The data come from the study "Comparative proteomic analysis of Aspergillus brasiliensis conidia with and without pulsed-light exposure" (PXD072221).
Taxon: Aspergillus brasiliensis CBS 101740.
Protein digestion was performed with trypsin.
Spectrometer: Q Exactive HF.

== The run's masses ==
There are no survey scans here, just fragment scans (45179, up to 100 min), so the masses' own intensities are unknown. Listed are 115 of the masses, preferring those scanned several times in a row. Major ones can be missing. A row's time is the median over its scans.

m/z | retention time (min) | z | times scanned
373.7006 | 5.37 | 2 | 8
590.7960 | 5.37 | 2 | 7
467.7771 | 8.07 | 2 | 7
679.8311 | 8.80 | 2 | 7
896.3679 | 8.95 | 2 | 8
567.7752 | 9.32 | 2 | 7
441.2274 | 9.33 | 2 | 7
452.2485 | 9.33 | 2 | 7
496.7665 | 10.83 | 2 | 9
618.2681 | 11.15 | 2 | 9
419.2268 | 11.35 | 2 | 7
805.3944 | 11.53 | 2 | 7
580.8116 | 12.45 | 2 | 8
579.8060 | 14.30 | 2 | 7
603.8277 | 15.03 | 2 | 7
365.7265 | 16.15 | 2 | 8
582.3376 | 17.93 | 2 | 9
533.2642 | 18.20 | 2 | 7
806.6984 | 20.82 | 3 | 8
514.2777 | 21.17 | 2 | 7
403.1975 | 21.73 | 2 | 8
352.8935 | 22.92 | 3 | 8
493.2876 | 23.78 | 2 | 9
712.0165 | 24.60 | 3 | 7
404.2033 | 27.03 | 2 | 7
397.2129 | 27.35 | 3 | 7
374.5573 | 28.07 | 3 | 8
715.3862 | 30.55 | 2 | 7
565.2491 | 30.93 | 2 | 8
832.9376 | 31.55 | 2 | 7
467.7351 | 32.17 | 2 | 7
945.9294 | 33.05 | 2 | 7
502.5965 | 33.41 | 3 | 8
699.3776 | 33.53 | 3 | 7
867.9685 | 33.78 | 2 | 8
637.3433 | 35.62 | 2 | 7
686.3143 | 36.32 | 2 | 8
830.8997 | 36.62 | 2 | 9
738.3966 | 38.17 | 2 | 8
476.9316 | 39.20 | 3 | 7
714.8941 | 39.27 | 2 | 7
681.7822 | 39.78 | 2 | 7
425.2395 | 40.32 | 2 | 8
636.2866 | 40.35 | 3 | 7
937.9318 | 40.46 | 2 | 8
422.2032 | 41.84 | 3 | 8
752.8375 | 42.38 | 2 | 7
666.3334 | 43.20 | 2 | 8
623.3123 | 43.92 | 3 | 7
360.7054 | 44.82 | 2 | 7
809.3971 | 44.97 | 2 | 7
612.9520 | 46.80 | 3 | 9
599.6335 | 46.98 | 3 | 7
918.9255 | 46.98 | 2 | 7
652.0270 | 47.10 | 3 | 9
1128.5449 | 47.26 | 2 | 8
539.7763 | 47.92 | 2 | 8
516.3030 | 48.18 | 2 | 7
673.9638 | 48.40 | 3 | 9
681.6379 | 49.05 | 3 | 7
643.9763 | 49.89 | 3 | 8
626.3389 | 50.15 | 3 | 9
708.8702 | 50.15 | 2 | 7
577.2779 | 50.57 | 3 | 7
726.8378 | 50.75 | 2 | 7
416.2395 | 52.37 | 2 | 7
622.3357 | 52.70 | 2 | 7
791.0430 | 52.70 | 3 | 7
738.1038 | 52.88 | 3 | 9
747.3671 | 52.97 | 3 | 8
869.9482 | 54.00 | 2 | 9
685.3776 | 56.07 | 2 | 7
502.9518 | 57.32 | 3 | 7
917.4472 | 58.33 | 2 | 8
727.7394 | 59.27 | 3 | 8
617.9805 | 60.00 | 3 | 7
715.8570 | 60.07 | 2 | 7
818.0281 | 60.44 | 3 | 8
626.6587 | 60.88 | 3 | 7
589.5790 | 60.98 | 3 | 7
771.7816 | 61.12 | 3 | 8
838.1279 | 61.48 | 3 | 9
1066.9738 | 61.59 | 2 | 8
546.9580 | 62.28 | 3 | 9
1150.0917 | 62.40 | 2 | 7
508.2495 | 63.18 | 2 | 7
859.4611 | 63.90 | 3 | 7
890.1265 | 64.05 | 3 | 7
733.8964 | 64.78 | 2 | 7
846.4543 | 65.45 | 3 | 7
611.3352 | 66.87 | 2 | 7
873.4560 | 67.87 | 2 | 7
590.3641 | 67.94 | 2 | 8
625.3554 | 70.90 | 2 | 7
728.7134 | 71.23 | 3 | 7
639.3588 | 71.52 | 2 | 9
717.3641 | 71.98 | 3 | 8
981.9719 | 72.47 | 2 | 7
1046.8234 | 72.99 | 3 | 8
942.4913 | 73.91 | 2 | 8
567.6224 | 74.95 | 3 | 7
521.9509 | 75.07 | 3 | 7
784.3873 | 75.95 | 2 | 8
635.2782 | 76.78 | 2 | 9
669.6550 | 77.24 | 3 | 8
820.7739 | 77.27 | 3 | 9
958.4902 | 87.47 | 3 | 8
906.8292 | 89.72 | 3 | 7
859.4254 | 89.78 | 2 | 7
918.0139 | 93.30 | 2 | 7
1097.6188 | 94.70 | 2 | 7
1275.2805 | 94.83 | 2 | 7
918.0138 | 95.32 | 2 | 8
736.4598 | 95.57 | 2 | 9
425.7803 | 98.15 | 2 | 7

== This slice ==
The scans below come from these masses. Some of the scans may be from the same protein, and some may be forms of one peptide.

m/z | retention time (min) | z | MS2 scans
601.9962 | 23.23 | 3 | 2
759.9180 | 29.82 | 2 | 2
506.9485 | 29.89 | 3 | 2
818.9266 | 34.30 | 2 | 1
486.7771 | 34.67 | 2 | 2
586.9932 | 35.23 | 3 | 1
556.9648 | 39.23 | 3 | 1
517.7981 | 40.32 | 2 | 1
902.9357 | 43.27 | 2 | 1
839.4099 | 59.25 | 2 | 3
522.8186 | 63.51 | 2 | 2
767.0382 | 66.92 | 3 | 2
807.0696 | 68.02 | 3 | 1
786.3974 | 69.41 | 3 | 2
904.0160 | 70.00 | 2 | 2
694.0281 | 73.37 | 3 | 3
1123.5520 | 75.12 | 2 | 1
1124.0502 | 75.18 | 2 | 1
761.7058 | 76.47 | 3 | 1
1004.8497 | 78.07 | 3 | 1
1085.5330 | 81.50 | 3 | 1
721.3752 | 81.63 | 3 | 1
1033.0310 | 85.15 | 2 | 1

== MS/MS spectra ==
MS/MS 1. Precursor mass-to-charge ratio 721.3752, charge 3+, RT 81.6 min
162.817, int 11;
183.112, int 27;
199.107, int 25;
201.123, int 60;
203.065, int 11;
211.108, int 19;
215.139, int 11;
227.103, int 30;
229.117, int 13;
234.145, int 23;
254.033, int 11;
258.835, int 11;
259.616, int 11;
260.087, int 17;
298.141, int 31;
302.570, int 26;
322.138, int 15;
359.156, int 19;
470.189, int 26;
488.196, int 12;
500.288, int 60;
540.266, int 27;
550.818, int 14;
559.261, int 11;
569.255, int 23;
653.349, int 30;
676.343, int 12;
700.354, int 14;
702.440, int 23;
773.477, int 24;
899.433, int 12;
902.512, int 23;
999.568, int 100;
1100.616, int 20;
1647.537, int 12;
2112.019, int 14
Peak labels: int. TP 199.107, a2 201.123, int. SD 203.065, b2-18 211.108, int. PE 227.103, b2 229.117, y2 234.145, int. SDG 260.087, b3-18 298.141, int. GYT 322.138, int. VSDG 359.156, b5-18 470.189, b5 488.196, y9(2+) 500.288, int. PEALE 540.266, y10(2+) 550.818, b6-18 569.255, int. PEALEI 653.349, b7 700.354, y6 702.440, y7 773.477, b10 899.433, y8 902.512, y9 999.568, y10 1100.616
Rank 1: EVSDGVIAAGYTPEALEILSK 90%

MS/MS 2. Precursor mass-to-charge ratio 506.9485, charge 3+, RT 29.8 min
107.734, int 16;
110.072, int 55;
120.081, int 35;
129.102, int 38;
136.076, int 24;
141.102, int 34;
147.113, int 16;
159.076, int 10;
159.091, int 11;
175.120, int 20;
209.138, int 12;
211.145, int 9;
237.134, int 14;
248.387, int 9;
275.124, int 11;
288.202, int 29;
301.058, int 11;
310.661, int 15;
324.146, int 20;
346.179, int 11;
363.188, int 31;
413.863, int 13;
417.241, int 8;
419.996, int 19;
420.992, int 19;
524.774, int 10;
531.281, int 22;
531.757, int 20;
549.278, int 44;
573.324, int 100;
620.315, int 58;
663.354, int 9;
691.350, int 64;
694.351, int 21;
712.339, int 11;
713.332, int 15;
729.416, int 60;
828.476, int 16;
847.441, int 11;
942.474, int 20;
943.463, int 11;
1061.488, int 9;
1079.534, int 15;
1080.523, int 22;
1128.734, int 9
Peak labels: immonium H 110.072, y1-18 129.102, y1 147.113, a2 209.138, int. PL 211.145, b2 237.134, b7(2+) 310.661, b8(2+) 346.179, y3 363.188, b6 549.278, y5 573.324, b7 620.315, a8 663.354, b8 691.350, y7 729.416, y8 828.476, b10 847.441
Rank 1: HVSPAGAAVGVPLSEK 99%

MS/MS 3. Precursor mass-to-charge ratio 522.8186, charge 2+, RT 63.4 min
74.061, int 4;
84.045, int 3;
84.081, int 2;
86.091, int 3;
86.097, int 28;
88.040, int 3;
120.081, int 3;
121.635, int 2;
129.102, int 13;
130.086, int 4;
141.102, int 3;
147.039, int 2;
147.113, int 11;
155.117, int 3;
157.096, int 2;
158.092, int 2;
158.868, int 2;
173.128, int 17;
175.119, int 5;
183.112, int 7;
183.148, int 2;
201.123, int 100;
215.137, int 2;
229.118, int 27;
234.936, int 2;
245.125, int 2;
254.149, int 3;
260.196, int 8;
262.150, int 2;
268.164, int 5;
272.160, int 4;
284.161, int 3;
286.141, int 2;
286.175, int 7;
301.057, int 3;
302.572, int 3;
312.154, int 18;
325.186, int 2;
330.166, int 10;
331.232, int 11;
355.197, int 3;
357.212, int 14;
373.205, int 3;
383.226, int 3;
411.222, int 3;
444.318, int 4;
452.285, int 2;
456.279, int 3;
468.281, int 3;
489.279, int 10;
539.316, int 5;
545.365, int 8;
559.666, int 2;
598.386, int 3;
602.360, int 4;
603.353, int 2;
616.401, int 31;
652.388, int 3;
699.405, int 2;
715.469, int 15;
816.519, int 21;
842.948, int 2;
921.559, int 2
Peak labels: immonium T 74.061, immonium K-17 84.081, immonium L/I 86.097, a1 88.040, y1-18 129.102, y1-17 130.086, y1 147.113, a2 201.123, int. LT 215.137, b2 229.118, int. TVA-18 254.149, y2 260.196, int. ATI-18 268.164, int. TVA 272.160, int. ATI 286.175, b3-18 312.154, b3 330.166, y3 331.232, int. ATIA 357.212, int. TVAT 373.205, b4-18 411.222, y4 444.318, y5 545.365, y6-18 598.386, y6 616.401, y7 715.469, y8 816.519
Rank 1: DLTVATIALK 99%

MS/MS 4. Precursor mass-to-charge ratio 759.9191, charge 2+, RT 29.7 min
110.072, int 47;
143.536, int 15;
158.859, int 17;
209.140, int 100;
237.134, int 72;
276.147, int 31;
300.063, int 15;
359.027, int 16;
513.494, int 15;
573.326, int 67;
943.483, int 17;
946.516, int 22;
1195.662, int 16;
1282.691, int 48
Peak labels: immonium H 110.072, a2 209.140, b2 237.134, y5 573.326, b11 946.516, y13 1195.662, y14 1282.691
Rank 1: HVSPAGAAVGVPLSEK 60%

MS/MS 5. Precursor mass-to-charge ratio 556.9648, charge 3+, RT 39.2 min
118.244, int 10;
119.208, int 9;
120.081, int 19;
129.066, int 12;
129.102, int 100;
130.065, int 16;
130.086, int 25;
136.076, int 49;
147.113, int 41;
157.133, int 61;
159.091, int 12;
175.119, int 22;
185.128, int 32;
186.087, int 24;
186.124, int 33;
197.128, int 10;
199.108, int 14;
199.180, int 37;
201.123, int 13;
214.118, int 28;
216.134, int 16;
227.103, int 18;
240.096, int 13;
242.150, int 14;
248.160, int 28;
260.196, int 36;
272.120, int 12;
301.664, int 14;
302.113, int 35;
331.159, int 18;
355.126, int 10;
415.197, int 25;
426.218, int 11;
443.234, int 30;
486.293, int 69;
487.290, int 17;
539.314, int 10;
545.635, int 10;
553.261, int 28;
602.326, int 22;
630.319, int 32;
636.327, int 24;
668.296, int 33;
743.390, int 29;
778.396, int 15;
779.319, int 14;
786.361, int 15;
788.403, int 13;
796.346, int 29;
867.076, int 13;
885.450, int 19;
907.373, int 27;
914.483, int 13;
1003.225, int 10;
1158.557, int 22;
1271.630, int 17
Peak labels: y1-18 129.102, y1-17 130.086, y1 147.113, a2 157.133, b2 185.128, y2 260.196, y4 486.293, y11(2+) 636.327, y14(2+) 778.396, y8 914.483, y10 1158.557, y11 1271.630
Rank 1: LANVIDEAKNDPELK 99%

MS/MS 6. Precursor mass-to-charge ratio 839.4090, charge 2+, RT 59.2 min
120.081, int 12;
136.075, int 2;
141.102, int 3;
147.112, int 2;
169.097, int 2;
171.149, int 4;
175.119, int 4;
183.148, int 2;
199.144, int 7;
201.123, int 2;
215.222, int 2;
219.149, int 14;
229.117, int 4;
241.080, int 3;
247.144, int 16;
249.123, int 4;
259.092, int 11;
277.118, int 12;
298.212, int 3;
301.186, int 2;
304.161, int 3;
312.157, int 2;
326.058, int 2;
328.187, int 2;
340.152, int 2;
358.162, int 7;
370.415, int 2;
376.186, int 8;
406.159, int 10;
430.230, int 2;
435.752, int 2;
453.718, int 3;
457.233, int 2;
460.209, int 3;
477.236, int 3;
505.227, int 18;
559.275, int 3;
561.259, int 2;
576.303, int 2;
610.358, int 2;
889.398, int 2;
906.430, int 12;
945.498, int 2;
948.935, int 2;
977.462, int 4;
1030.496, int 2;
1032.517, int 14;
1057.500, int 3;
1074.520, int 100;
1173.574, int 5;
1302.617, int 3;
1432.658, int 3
Peak labels: immonium F 120.081, int. PA-28 141.102, int. PA 169.097, y1 175.119, int. EV-28 201.123, a2 219.149, int. EV 229.117, int. EE-18 241.080, b2 247.144, int. FT 249.123, int. EE 259.092, int. FE 277.118, y2 304.161, int. EEV-18 340.152, int. EEV 358.162, b3 376.186, int. FEE 406.159, y7(2+) 453.718, a4 477.236, b4 505.227, y4 561.259, y7-17 889.398, y7 906.430, y8 977.462, y9-17 1057.500, y9 1074.520, y11 1302.617
Rank 1: VFEEVPAPFTQEER 99%

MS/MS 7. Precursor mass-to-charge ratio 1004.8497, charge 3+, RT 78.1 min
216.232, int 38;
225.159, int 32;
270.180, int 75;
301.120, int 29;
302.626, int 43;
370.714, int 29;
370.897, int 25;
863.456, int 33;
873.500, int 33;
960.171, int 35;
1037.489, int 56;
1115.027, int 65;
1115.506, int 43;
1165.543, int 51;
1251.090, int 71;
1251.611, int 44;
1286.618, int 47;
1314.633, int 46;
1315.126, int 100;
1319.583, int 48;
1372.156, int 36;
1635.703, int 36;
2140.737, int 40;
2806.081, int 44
Peak labels: b3 270.180, y7 863.456, y21(2+) 1115.027, y22(2+) 1165.543, y26(2+) 1314.633, y26(2+) isotope 1315.126
Rank 1: VAVIGAGLTGVSAAAHC[Carbamidomethyl]VGHGFDVEIFEAR selected as M+2 60%

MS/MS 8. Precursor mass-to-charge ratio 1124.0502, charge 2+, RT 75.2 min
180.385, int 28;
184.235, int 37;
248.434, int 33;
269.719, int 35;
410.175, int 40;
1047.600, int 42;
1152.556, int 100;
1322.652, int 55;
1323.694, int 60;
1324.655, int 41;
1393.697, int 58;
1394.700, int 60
Peak labels: b3 410.175, y11 1152.556, y13 1322.652, y14 1393.697, y14 isotope 1394.700
Rank 1: VYM[Oxidation]VDDIAGIESSGLAQAYAR selected as M+2 60%

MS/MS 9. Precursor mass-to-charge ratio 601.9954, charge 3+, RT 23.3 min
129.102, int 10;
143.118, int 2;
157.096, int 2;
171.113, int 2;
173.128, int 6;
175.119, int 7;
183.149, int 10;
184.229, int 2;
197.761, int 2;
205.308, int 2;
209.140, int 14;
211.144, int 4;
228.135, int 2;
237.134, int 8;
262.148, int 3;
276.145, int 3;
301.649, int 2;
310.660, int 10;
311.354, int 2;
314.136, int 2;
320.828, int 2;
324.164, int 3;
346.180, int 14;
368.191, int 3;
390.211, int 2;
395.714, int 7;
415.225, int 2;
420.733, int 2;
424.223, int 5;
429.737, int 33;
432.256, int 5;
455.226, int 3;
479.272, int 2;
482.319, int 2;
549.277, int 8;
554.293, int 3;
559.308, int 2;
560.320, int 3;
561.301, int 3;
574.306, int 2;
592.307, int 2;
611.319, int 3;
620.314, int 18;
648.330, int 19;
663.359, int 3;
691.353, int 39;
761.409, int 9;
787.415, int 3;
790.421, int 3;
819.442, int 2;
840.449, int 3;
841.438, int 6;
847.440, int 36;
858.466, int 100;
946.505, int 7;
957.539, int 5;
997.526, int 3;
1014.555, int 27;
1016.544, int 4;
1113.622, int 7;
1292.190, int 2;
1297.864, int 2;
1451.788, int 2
Relative to scan 2, this peptide measures about 285.14 Da heavier. The peaks in common include that scan's b2, b6, b7, b7(2+), b8, b8(2+) and b10. Moved by the same mass: that scan's y1 to 432.256 (y3 here), y3 to 648.330 (y5 here), y5 to 858.466 (y7 here), y7 to 1014.555 (y9 here), y8 to 1113.622 (y10 here).
Peak labels: int. VG-28 129.102, int. AV-28 143.118, int. VG 157.096, int. AV 171.113, y1 175.119, int. PL-28 183.149, a2 209.140, int. PL 211.144, int. AVG 228.135, b2 237.134, b7(2+) 310.660, b3 324.164, b8(2+) 346.180, int. PAGAA 368.191, b9(2+) 395.714, y3-17 415.225, y7-18(2+) 420.733, b10(2+) 424.223, y7(2+) 429.737, y3 432.256, y8(2+) 479.272, b6 549.277, y4 561.301, b7 620.314, y5 648.330, a8 663.359, b8 691.353, y6 761.409, b9 790.421, a10 819.442, y7-18 840.449, y7-17 841.438, b10 847.440, y7 858.466, b11 946.505, y8 957.539, y9-17 997.526, y9 1014.555, y10 1113.622
Rank 1: HVSPAGAAVGVPLSEKER 99%

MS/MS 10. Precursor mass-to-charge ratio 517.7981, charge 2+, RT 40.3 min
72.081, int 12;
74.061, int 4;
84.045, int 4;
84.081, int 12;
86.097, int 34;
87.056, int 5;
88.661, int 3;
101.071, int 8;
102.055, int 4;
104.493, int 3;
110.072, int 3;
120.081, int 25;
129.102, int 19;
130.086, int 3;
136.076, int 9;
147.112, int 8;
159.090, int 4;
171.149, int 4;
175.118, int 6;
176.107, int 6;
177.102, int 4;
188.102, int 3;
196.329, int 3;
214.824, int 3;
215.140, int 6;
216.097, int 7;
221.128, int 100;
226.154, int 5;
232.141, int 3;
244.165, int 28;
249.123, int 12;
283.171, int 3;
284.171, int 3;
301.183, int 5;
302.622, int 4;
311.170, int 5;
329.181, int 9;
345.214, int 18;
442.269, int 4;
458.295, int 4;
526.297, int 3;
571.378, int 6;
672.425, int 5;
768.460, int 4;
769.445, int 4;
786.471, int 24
Peak labels: a1 74.061, immonium K-17 84.081, immonium L/I 86.097, immonium N 87.056, immonium F 120.081, y1-18 129.102, y1-17 130.086, y1 147.112, int. NT-28 188.102, int. TI 215.140, int. NT 216.097, a2 221.128, y2-18 226.154, y2 244.165, b2 249.123, int. NTI-18 311.170, int. NTI 329.181, y3 345.214, y4 458.295, y5 571.378, y6 672.425, y7-18 768.460, y7-17 769.445, y7 786.471
Rank 1: TFNTIITPK 99%

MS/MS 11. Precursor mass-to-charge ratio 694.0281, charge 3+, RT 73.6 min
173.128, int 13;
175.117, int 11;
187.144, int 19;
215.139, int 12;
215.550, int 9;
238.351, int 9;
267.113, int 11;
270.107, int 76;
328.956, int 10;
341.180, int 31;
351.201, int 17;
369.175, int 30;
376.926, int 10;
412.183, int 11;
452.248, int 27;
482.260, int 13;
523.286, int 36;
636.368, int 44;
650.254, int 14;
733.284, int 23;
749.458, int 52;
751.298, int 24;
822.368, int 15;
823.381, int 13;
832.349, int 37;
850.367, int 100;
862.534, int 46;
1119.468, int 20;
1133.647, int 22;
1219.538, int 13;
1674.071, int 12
Peak labels: int. PGD 270.107, y3 351.201, int. VPGD 369.175, y4 452.248, int. PGDVI 482.260, y5 523.286, y6 636.368, b7 650.254, b8-18 733.284, y7 749.458, b8 751.298, a9 822.368, b9-18 832.349, b9 850.367, y8 862.534, b12 1119.468, y11 1133.647
Rank 1: GGPGHEDTVPGDVIILATGFK 99%

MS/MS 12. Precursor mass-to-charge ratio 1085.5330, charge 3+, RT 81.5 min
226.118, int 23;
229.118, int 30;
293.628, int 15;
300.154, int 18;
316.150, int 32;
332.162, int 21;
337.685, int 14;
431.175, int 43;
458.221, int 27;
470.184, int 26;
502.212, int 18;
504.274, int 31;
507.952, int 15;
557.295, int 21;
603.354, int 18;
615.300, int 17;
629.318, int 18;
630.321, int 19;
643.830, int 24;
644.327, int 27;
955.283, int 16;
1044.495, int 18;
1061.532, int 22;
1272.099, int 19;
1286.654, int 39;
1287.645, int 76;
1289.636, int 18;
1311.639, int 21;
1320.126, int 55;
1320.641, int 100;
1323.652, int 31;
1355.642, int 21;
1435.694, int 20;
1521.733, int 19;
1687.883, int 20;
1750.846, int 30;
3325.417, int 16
Peak labels: b2 229.118, int. DIA 300.154, b3 316.150, b4 431.175, b6 615.300, y24-17(2+) 1311.639, y24(2+) 1320.126, y25-64(2+) 1323.652, y25(2+) 1355.642, y12 1435.694, y15 1750.846
Rank 1: DLSDIAPSGGLFTQTPM[Oxidation]ANSELFEQIRDGK selected as M+1 55%

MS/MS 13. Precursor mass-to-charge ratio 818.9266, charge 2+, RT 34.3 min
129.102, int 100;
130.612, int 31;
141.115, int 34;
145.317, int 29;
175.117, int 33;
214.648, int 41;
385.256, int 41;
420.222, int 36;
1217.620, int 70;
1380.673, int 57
Peak labels: y1 175.117, y3 385.256, b3 420.222, y11 1217.620, y12 1380.673
Rank 1: KQYAGNGEQYLPLR 90%

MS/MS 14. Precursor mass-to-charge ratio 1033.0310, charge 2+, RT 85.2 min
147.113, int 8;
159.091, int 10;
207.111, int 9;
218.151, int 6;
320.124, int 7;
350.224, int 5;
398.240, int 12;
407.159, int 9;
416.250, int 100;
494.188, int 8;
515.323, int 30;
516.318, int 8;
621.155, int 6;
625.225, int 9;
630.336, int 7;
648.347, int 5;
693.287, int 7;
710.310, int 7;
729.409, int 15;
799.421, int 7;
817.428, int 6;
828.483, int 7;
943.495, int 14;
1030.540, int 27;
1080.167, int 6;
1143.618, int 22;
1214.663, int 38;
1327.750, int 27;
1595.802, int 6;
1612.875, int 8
Peak labels: y1 147.113, y2 218.151, int. FGD 320.124, y4-18 398.240, int. SFGD 407.159, y4 416.250, y5 515.323, b6 625.225, y6 630.336, y7 729.409, y8 828.483, y9 943.495, y10 1030.540, y11 1143.618, y12 1214.663, y13 1327.750, y16 1612.875
Rank 1: MSSFGDILALSDVVDVPTAK 99%

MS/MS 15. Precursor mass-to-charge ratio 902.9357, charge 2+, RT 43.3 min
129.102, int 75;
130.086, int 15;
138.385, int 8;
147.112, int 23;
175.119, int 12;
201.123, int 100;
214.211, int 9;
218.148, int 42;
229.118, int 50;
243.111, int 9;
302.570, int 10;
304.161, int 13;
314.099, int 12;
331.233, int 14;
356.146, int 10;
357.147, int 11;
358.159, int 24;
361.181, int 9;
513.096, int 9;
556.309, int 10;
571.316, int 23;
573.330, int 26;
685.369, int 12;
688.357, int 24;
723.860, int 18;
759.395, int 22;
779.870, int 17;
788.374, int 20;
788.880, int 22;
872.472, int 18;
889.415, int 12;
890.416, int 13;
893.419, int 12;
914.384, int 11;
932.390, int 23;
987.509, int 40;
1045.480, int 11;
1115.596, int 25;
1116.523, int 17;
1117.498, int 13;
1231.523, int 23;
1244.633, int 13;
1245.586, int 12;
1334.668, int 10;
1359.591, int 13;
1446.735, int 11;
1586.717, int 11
Peak labels: y1-18 129.102, y1-17 130.086, y1 147.112, a2 201.123, y2 218.148, b2 229.118, y3 331.233, b3 358.159, y5-17 556.309, y5 573.330, y6 688.357, y13(2+) 723.860, y7 759.395, y14-17(2+) 779.870, y14(2+) 788.374, y14(2+) isotope 788.880, y8 872.472, p-18(2+) 893.419, b8-18 914.384, b8 932.390, y9 987.509, b9 1045.480, y10 1115.596, b10 1116.523, b11 1231.523, y11 1244.633, b12 1359.591, y13 1446.735, b14 1586.717
Rank 1: DIESDEKDLADQNIAK selected as M+1 99%

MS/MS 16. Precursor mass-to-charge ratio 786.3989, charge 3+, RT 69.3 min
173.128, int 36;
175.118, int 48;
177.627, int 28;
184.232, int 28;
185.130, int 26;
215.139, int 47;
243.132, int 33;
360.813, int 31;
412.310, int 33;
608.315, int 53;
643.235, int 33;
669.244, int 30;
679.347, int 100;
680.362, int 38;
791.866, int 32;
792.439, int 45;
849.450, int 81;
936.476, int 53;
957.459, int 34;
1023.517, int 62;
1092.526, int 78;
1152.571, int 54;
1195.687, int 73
Peak labels: y1 175.118, int. IE-28 215.139, int. IE 243.132, y5 608.315, y6 679.347, y7 792.439, y8 849.450, y9 936.476, y10 1023.517, b10 1092.526, y11 1152.571
Rank 1: KVYMVDDIAGIESSGLAQAYAR 90%

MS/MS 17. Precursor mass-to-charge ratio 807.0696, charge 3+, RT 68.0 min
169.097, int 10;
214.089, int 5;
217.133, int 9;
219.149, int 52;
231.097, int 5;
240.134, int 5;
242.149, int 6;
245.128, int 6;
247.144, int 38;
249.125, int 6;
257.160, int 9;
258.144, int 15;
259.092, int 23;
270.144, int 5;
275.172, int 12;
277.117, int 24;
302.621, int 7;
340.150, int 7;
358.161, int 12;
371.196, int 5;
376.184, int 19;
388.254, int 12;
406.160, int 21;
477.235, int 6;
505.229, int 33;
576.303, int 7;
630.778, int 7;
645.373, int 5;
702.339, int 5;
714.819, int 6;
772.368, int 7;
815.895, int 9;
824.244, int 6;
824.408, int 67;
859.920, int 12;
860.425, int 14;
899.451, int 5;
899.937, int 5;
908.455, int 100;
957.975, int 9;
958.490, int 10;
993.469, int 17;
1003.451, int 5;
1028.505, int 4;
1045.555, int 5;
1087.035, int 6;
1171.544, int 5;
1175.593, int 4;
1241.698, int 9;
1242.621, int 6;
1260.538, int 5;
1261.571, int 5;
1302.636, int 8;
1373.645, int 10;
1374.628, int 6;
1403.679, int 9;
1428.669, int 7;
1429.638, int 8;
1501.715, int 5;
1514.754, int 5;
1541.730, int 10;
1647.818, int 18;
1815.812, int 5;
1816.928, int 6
Against scan 6, the neutral mass is about 741.38 Da heavier. The peaks in common include scan 6's b2, b3 and b4. Moved by the same mass, divided by the ion's charge: scan 6's y2 to 1045.555 (y8 here), y4 to 1302.636 (y10 here), y7 to 1647.818 (y13 here), y7(2+) to 824.408 (y13(2+) here).
Peak labels: int. PA 169.097, int. PF-28 217.133, a2 219.149, int. EE-28 231.097, int. LQ 242.149, int. PF 245.128, b2 247.144, int. FT 249.125, y2-18 257.160, y2-17 258.144, int. EE 259.092, y2 275.172, int. FE 277.117, int. EEV-18 340.150, int. EEV 358.161, b3 376.184, y3 388.254, int. FEE 406.160, a4 477.235, b4 505.229, y5 645.373, y11(2+) 702.339, y13-17(2+) 815.895, y13(2+) 824.408, y14(2+) 859.920, y14(2+) isotope 860.425, y15-18(2+) 899.451, y15-17(2+) 899.937, y15(2+) 908.455, y16(2+) 957.975, y8-17 1028.505, y8 1045.555, y18(2+) 1087.035, y10 1302.636, y11 1403.679, y13 1647.818
Rank 1: VFEEVPAPFTQEERDAWLQK 99%

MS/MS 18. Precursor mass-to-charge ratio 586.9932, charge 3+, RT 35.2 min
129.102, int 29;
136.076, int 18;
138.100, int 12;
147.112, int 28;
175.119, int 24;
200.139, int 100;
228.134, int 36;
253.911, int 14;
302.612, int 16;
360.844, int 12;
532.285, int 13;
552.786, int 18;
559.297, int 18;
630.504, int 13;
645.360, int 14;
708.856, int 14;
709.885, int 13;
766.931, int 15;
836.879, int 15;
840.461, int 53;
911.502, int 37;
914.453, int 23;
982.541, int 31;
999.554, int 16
Peak labels: y1 175.119, a2 200.139, b2 228.134, y5 559.297, y14(2+) 709.885, y8 840.461, y9 911.502, y10 982.541
Rank 1: NILPTTHAAPALQANAR 90%

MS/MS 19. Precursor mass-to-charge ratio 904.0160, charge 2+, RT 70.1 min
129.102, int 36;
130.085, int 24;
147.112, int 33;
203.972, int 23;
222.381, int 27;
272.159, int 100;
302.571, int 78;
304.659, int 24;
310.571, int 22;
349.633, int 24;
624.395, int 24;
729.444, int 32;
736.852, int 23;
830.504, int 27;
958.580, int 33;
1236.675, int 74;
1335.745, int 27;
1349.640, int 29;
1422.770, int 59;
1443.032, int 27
Peak labels: y1-18 129.102, y1-17 130.085, y1 147.112, b3 272.159, y7 729.444, y8 830.504, y9 958.580, y11 1236.675, y12 1335.745, y13 1422.770
Rank 1: SAILSVYDKTGLLDLAK 99%

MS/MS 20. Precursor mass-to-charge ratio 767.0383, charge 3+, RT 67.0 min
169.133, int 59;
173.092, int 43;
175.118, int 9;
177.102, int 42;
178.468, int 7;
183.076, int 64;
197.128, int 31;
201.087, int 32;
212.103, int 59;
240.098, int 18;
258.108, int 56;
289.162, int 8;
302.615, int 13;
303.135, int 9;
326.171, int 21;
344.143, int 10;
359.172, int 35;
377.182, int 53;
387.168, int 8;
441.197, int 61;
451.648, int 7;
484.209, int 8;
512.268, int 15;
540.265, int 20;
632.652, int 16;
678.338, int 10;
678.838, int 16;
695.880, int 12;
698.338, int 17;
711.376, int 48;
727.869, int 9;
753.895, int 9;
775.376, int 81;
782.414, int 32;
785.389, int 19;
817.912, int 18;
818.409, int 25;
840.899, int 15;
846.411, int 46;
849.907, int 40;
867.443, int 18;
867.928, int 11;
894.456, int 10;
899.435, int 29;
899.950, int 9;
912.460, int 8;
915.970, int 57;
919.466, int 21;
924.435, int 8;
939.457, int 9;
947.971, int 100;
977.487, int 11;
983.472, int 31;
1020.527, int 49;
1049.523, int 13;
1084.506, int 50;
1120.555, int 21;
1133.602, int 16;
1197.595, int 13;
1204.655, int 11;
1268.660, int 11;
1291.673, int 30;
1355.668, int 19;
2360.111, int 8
Peak labels: int. PV-28 169.133, a2 173.092, y1 175.118, b2-18 183.076, int. PV 197.128, b2 201.087, b3-18 240.098, b3 258.108, y3 289.162, int. PVE 326.171, int. VED 344.143, b4-18 387.168, int. PVED 441.197, int. PVEDV 540.265, y13(2+) 678.338, y13(2+) isotope 678.838, y7-64 711.376, y14(2+) 727.869, y7 775.376, y8-64 782.414, y15(2+) 785.389, y16-64(2+) 817.912, y16-64(2+) isotope 818.409, y16-18(2+) 840.899, y8 846.411, y16(2+) 849.907, y17-64(2+) 867.443, y17(2+) 899.435, y18-64(2+) 915.970, y9-64 919.466, y18-17(2+) 939.457, y18(2+) 947.971, y9 983.472, y10 1084.506, y11-64 1133.602, y11 1197.595, y13-64 1291.673, y13 1355.668
Rank 1: EAGFPVEDVSAITHAPEM[Oxidation]LGGR 99%

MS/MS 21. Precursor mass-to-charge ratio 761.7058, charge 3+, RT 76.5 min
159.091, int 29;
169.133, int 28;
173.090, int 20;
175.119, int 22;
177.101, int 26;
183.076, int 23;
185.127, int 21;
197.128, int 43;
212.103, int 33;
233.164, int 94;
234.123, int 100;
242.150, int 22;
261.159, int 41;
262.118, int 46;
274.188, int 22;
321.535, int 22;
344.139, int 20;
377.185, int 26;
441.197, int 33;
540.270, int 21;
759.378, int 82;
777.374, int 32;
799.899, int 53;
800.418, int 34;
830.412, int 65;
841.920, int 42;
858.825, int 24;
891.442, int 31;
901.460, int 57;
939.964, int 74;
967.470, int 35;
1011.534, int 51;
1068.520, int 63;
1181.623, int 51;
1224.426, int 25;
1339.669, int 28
Against scan 20, the neutral mass is about 16.00 Da lighter. The peaks in common include scan 20's y1. Shifted by that mass: that scan's y7 to 759.378, y8 to 830.412, y9 to 967.470, y10 to 1068.520, y11 to 1181.623.
Peak labels: a2 173.090, y1 175.119, b2-18 183.076, int. PVED 441.197, y7 759.378, y15(2+) 777.374, y8 830.412, y16(2+) 841.920, y17(2+) 891.442, y18(2+) 939.964, y9 967.470, y10 1068.520, y11 1181.623, y13 1339.669
Rank 1: EAGFPVEDVSAITHAPEMLGGR 90%

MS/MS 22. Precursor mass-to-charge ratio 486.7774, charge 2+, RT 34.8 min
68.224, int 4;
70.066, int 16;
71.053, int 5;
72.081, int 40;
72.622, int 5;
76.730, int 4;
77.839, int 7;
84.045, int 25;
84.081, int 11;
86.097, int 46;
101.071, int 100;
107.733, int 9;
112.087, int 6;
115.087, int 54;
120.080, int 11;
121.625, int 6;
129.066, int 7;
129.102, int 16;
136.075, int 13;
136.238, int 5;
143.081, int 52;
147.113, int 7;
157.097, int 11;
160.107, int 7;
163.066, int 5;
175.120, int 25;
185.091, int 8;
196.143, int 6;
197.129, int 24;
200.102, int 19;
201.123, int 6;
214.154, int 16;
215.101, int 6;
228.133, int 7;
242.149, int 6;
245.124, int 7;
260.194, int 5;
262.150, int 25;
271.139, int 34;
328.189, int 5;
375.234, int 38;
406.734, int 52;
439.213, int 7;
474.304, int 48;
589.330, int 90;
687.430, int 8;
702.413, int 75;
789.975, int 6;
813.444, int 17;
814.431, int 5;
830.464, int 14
Peak labels: immonium V 72.081, immonium Q-17 84.045, immonium L/I 86.097, immonium Q 101.071, immonium R-17 112.087, a2 115.087, b2 143.081, y1 175.120, int. AQ 200.102, int. LS 201.123, int. QI-28 214.154, int. DV 215.101, int. QI 242.149, y2-17 245.124, y2 262.150, b3 271.139, int. IDV 328.189, y3 375.234, y7-18(2+) 406.734, y4 474.304, y5 589.330, y6 702.413, y7-17 813.444, y7 830.464
Rank 1: AAQIDVLSR 99%

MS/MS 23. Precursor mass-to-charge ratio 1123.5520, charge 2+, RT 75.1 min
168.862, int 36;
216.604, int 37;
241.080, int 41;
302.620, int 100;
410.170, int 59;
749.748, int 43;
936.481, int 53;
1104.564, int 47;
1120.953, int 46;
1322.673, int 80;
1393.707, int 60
Peak labels: b3 410.170, y9 936.481, y13 1322.673, y14 1393.707
Rank 1: VYM[Oxidation]VDDIAGIESSGLAQAYAR selected as M+1 60%

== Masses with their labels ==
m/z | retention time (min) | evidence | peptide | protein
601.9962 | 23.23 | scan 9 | HVSPAGAAVGVPLSEKER | MGS-like domain-containing protein (A0A1L9UI06)
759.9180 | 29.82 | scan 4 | HVSPAGAAVGVPLSEK (uncertain) | MGS-like domain-containing protein (A0A1L9UI06), if the peptide is right
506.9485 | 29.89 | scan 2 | HVSPAGAAVGVPLSEK | MGS-like domain-containing protein (A0A1L9UI06)
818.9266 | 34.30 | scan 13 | KQYAGNGEQYLPLR | MGS-like domain-containing protein (A0A1L9UI06)
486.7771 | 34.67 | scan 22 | AAQIDVLSR | FAD/NAD(P)-binding domain-containing protein (A0A1L9UNU0)
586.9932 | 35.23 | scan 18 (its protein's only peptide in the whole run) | NILPTTHAAPALQANAR | RPEL repeat protein (A0A1L9U4J0) (rests on one peptide)
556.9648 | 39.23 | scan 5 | LANVIDEAKNDPELK | Multifunctional fusion protein (A0A1L9V2C9)
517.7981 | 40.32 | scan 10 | TFNTIITPK | MGS-like domain-containing protein (A0A1L9UI06)
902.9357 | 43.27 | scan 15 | DIESDEKDLADQNIAK selected as M+1 | MGS-like domain-containing protein (A0A1L9UI06)
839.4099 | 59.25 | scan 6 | VFEEVPAPFTQEER | MGS-like domain-containing protein (A0A1L9UI06)
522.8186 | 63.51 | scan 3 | DLTVATIALK | MGS-like domain-containing protein (A0A1L9UI06)
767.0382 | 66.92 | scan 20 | EAGFPVEDVSAITHAPEM[Oxidation]LGGR | MGS-like domain-containing protein (A0A1L9UI06)
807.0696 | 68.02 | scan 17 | VFEEVPAPFTQEERDAWLQK | MGS-like domain-containing protein (A0A1L9UI06)
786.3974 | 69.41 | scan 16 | KVYMVDDIAGIESSGLAQAYAR | MGS-like domain-containing protein (A0A1L9UI06)
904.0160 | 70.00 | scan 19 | SAILSVYDKTGLLDLAK | MGS-like domain-containing protein (A0A1L9UI06)
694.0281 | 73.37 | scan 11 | GGPGHEDTVPGDVIILATGFK | FAD/NAD(P)-binding domain-containing protein (A0A1L9UNU0)
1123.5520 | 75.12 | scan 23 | VYM[Oxidation]VDDIAGIESSGLAQAYAR selected as M+1 (uncertain) | MGS-like domain-containing protein (A0A1L9UI06), if the peptide is right
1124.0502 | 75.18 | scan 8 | VYM[Oxidation]VDDIAGIESSGLAQAYAR selected as M+2 (uncertain) | MGS-like domain-containing protein (A0A1L9UI06), if the peptide is right
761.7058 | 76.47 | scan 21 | EAGFPVEDVSAITHAPEMLGGR | MGS-like domain-containing protein (A0A1L9UI06)
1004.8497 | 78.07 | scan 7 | VAVIGAGLTGVSAAAHC[Carbamidomethyl]VGHGFDVEIFEAR selected as M+2 (uncertain) | FAD/NAD(P)-binding domain-containing protein (A0A1L9UNU0), if the peptide is right
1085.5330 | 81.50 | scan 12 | DLSDIAPSGGLFTQTPM[Oxidation]ANSELFEQIRDGK selected as M+1 (uncertain) | FAD/NAD(P)-binding domain-containing protein (A0A1L9UNU0), if the peptide is right
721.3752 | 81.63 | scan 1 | EVSDGVIAAGYTPEALEILSK | MGS-like domain-containing protein (A0A1L9UI06)
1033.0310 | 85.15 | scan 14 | MSSFGDILALSDVVDVPTAK | MGS-like domain-containing protein (A0A1L9UI06)

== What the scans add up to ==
- Scans 1, 2, 3, 6, 9, 10, 13, 14, 15, 16, 17, 19, 20 and 21: 13 peptides of MGS-like domain-containing protein (ASPBRDRAFT_44222, A0A1L9UI06). These scans cover residues 6-22, 43-64, 80-95, 192-205, 265-304, 311-330, 335-355, 399-407, 419-428 and 514-533 of its 595 residues. Scans 4, 8 and 23 may belong here too.
- Scans 11 and 22: 2 peptides of FAD/NAD(P)-binding domain-containing protein (ASPBRDRAFT_122078, A0A1L9UNU0). These scans cover residues 240-248 and 347-367 of its 517 residues. Scans 7 and 12 may belong here too.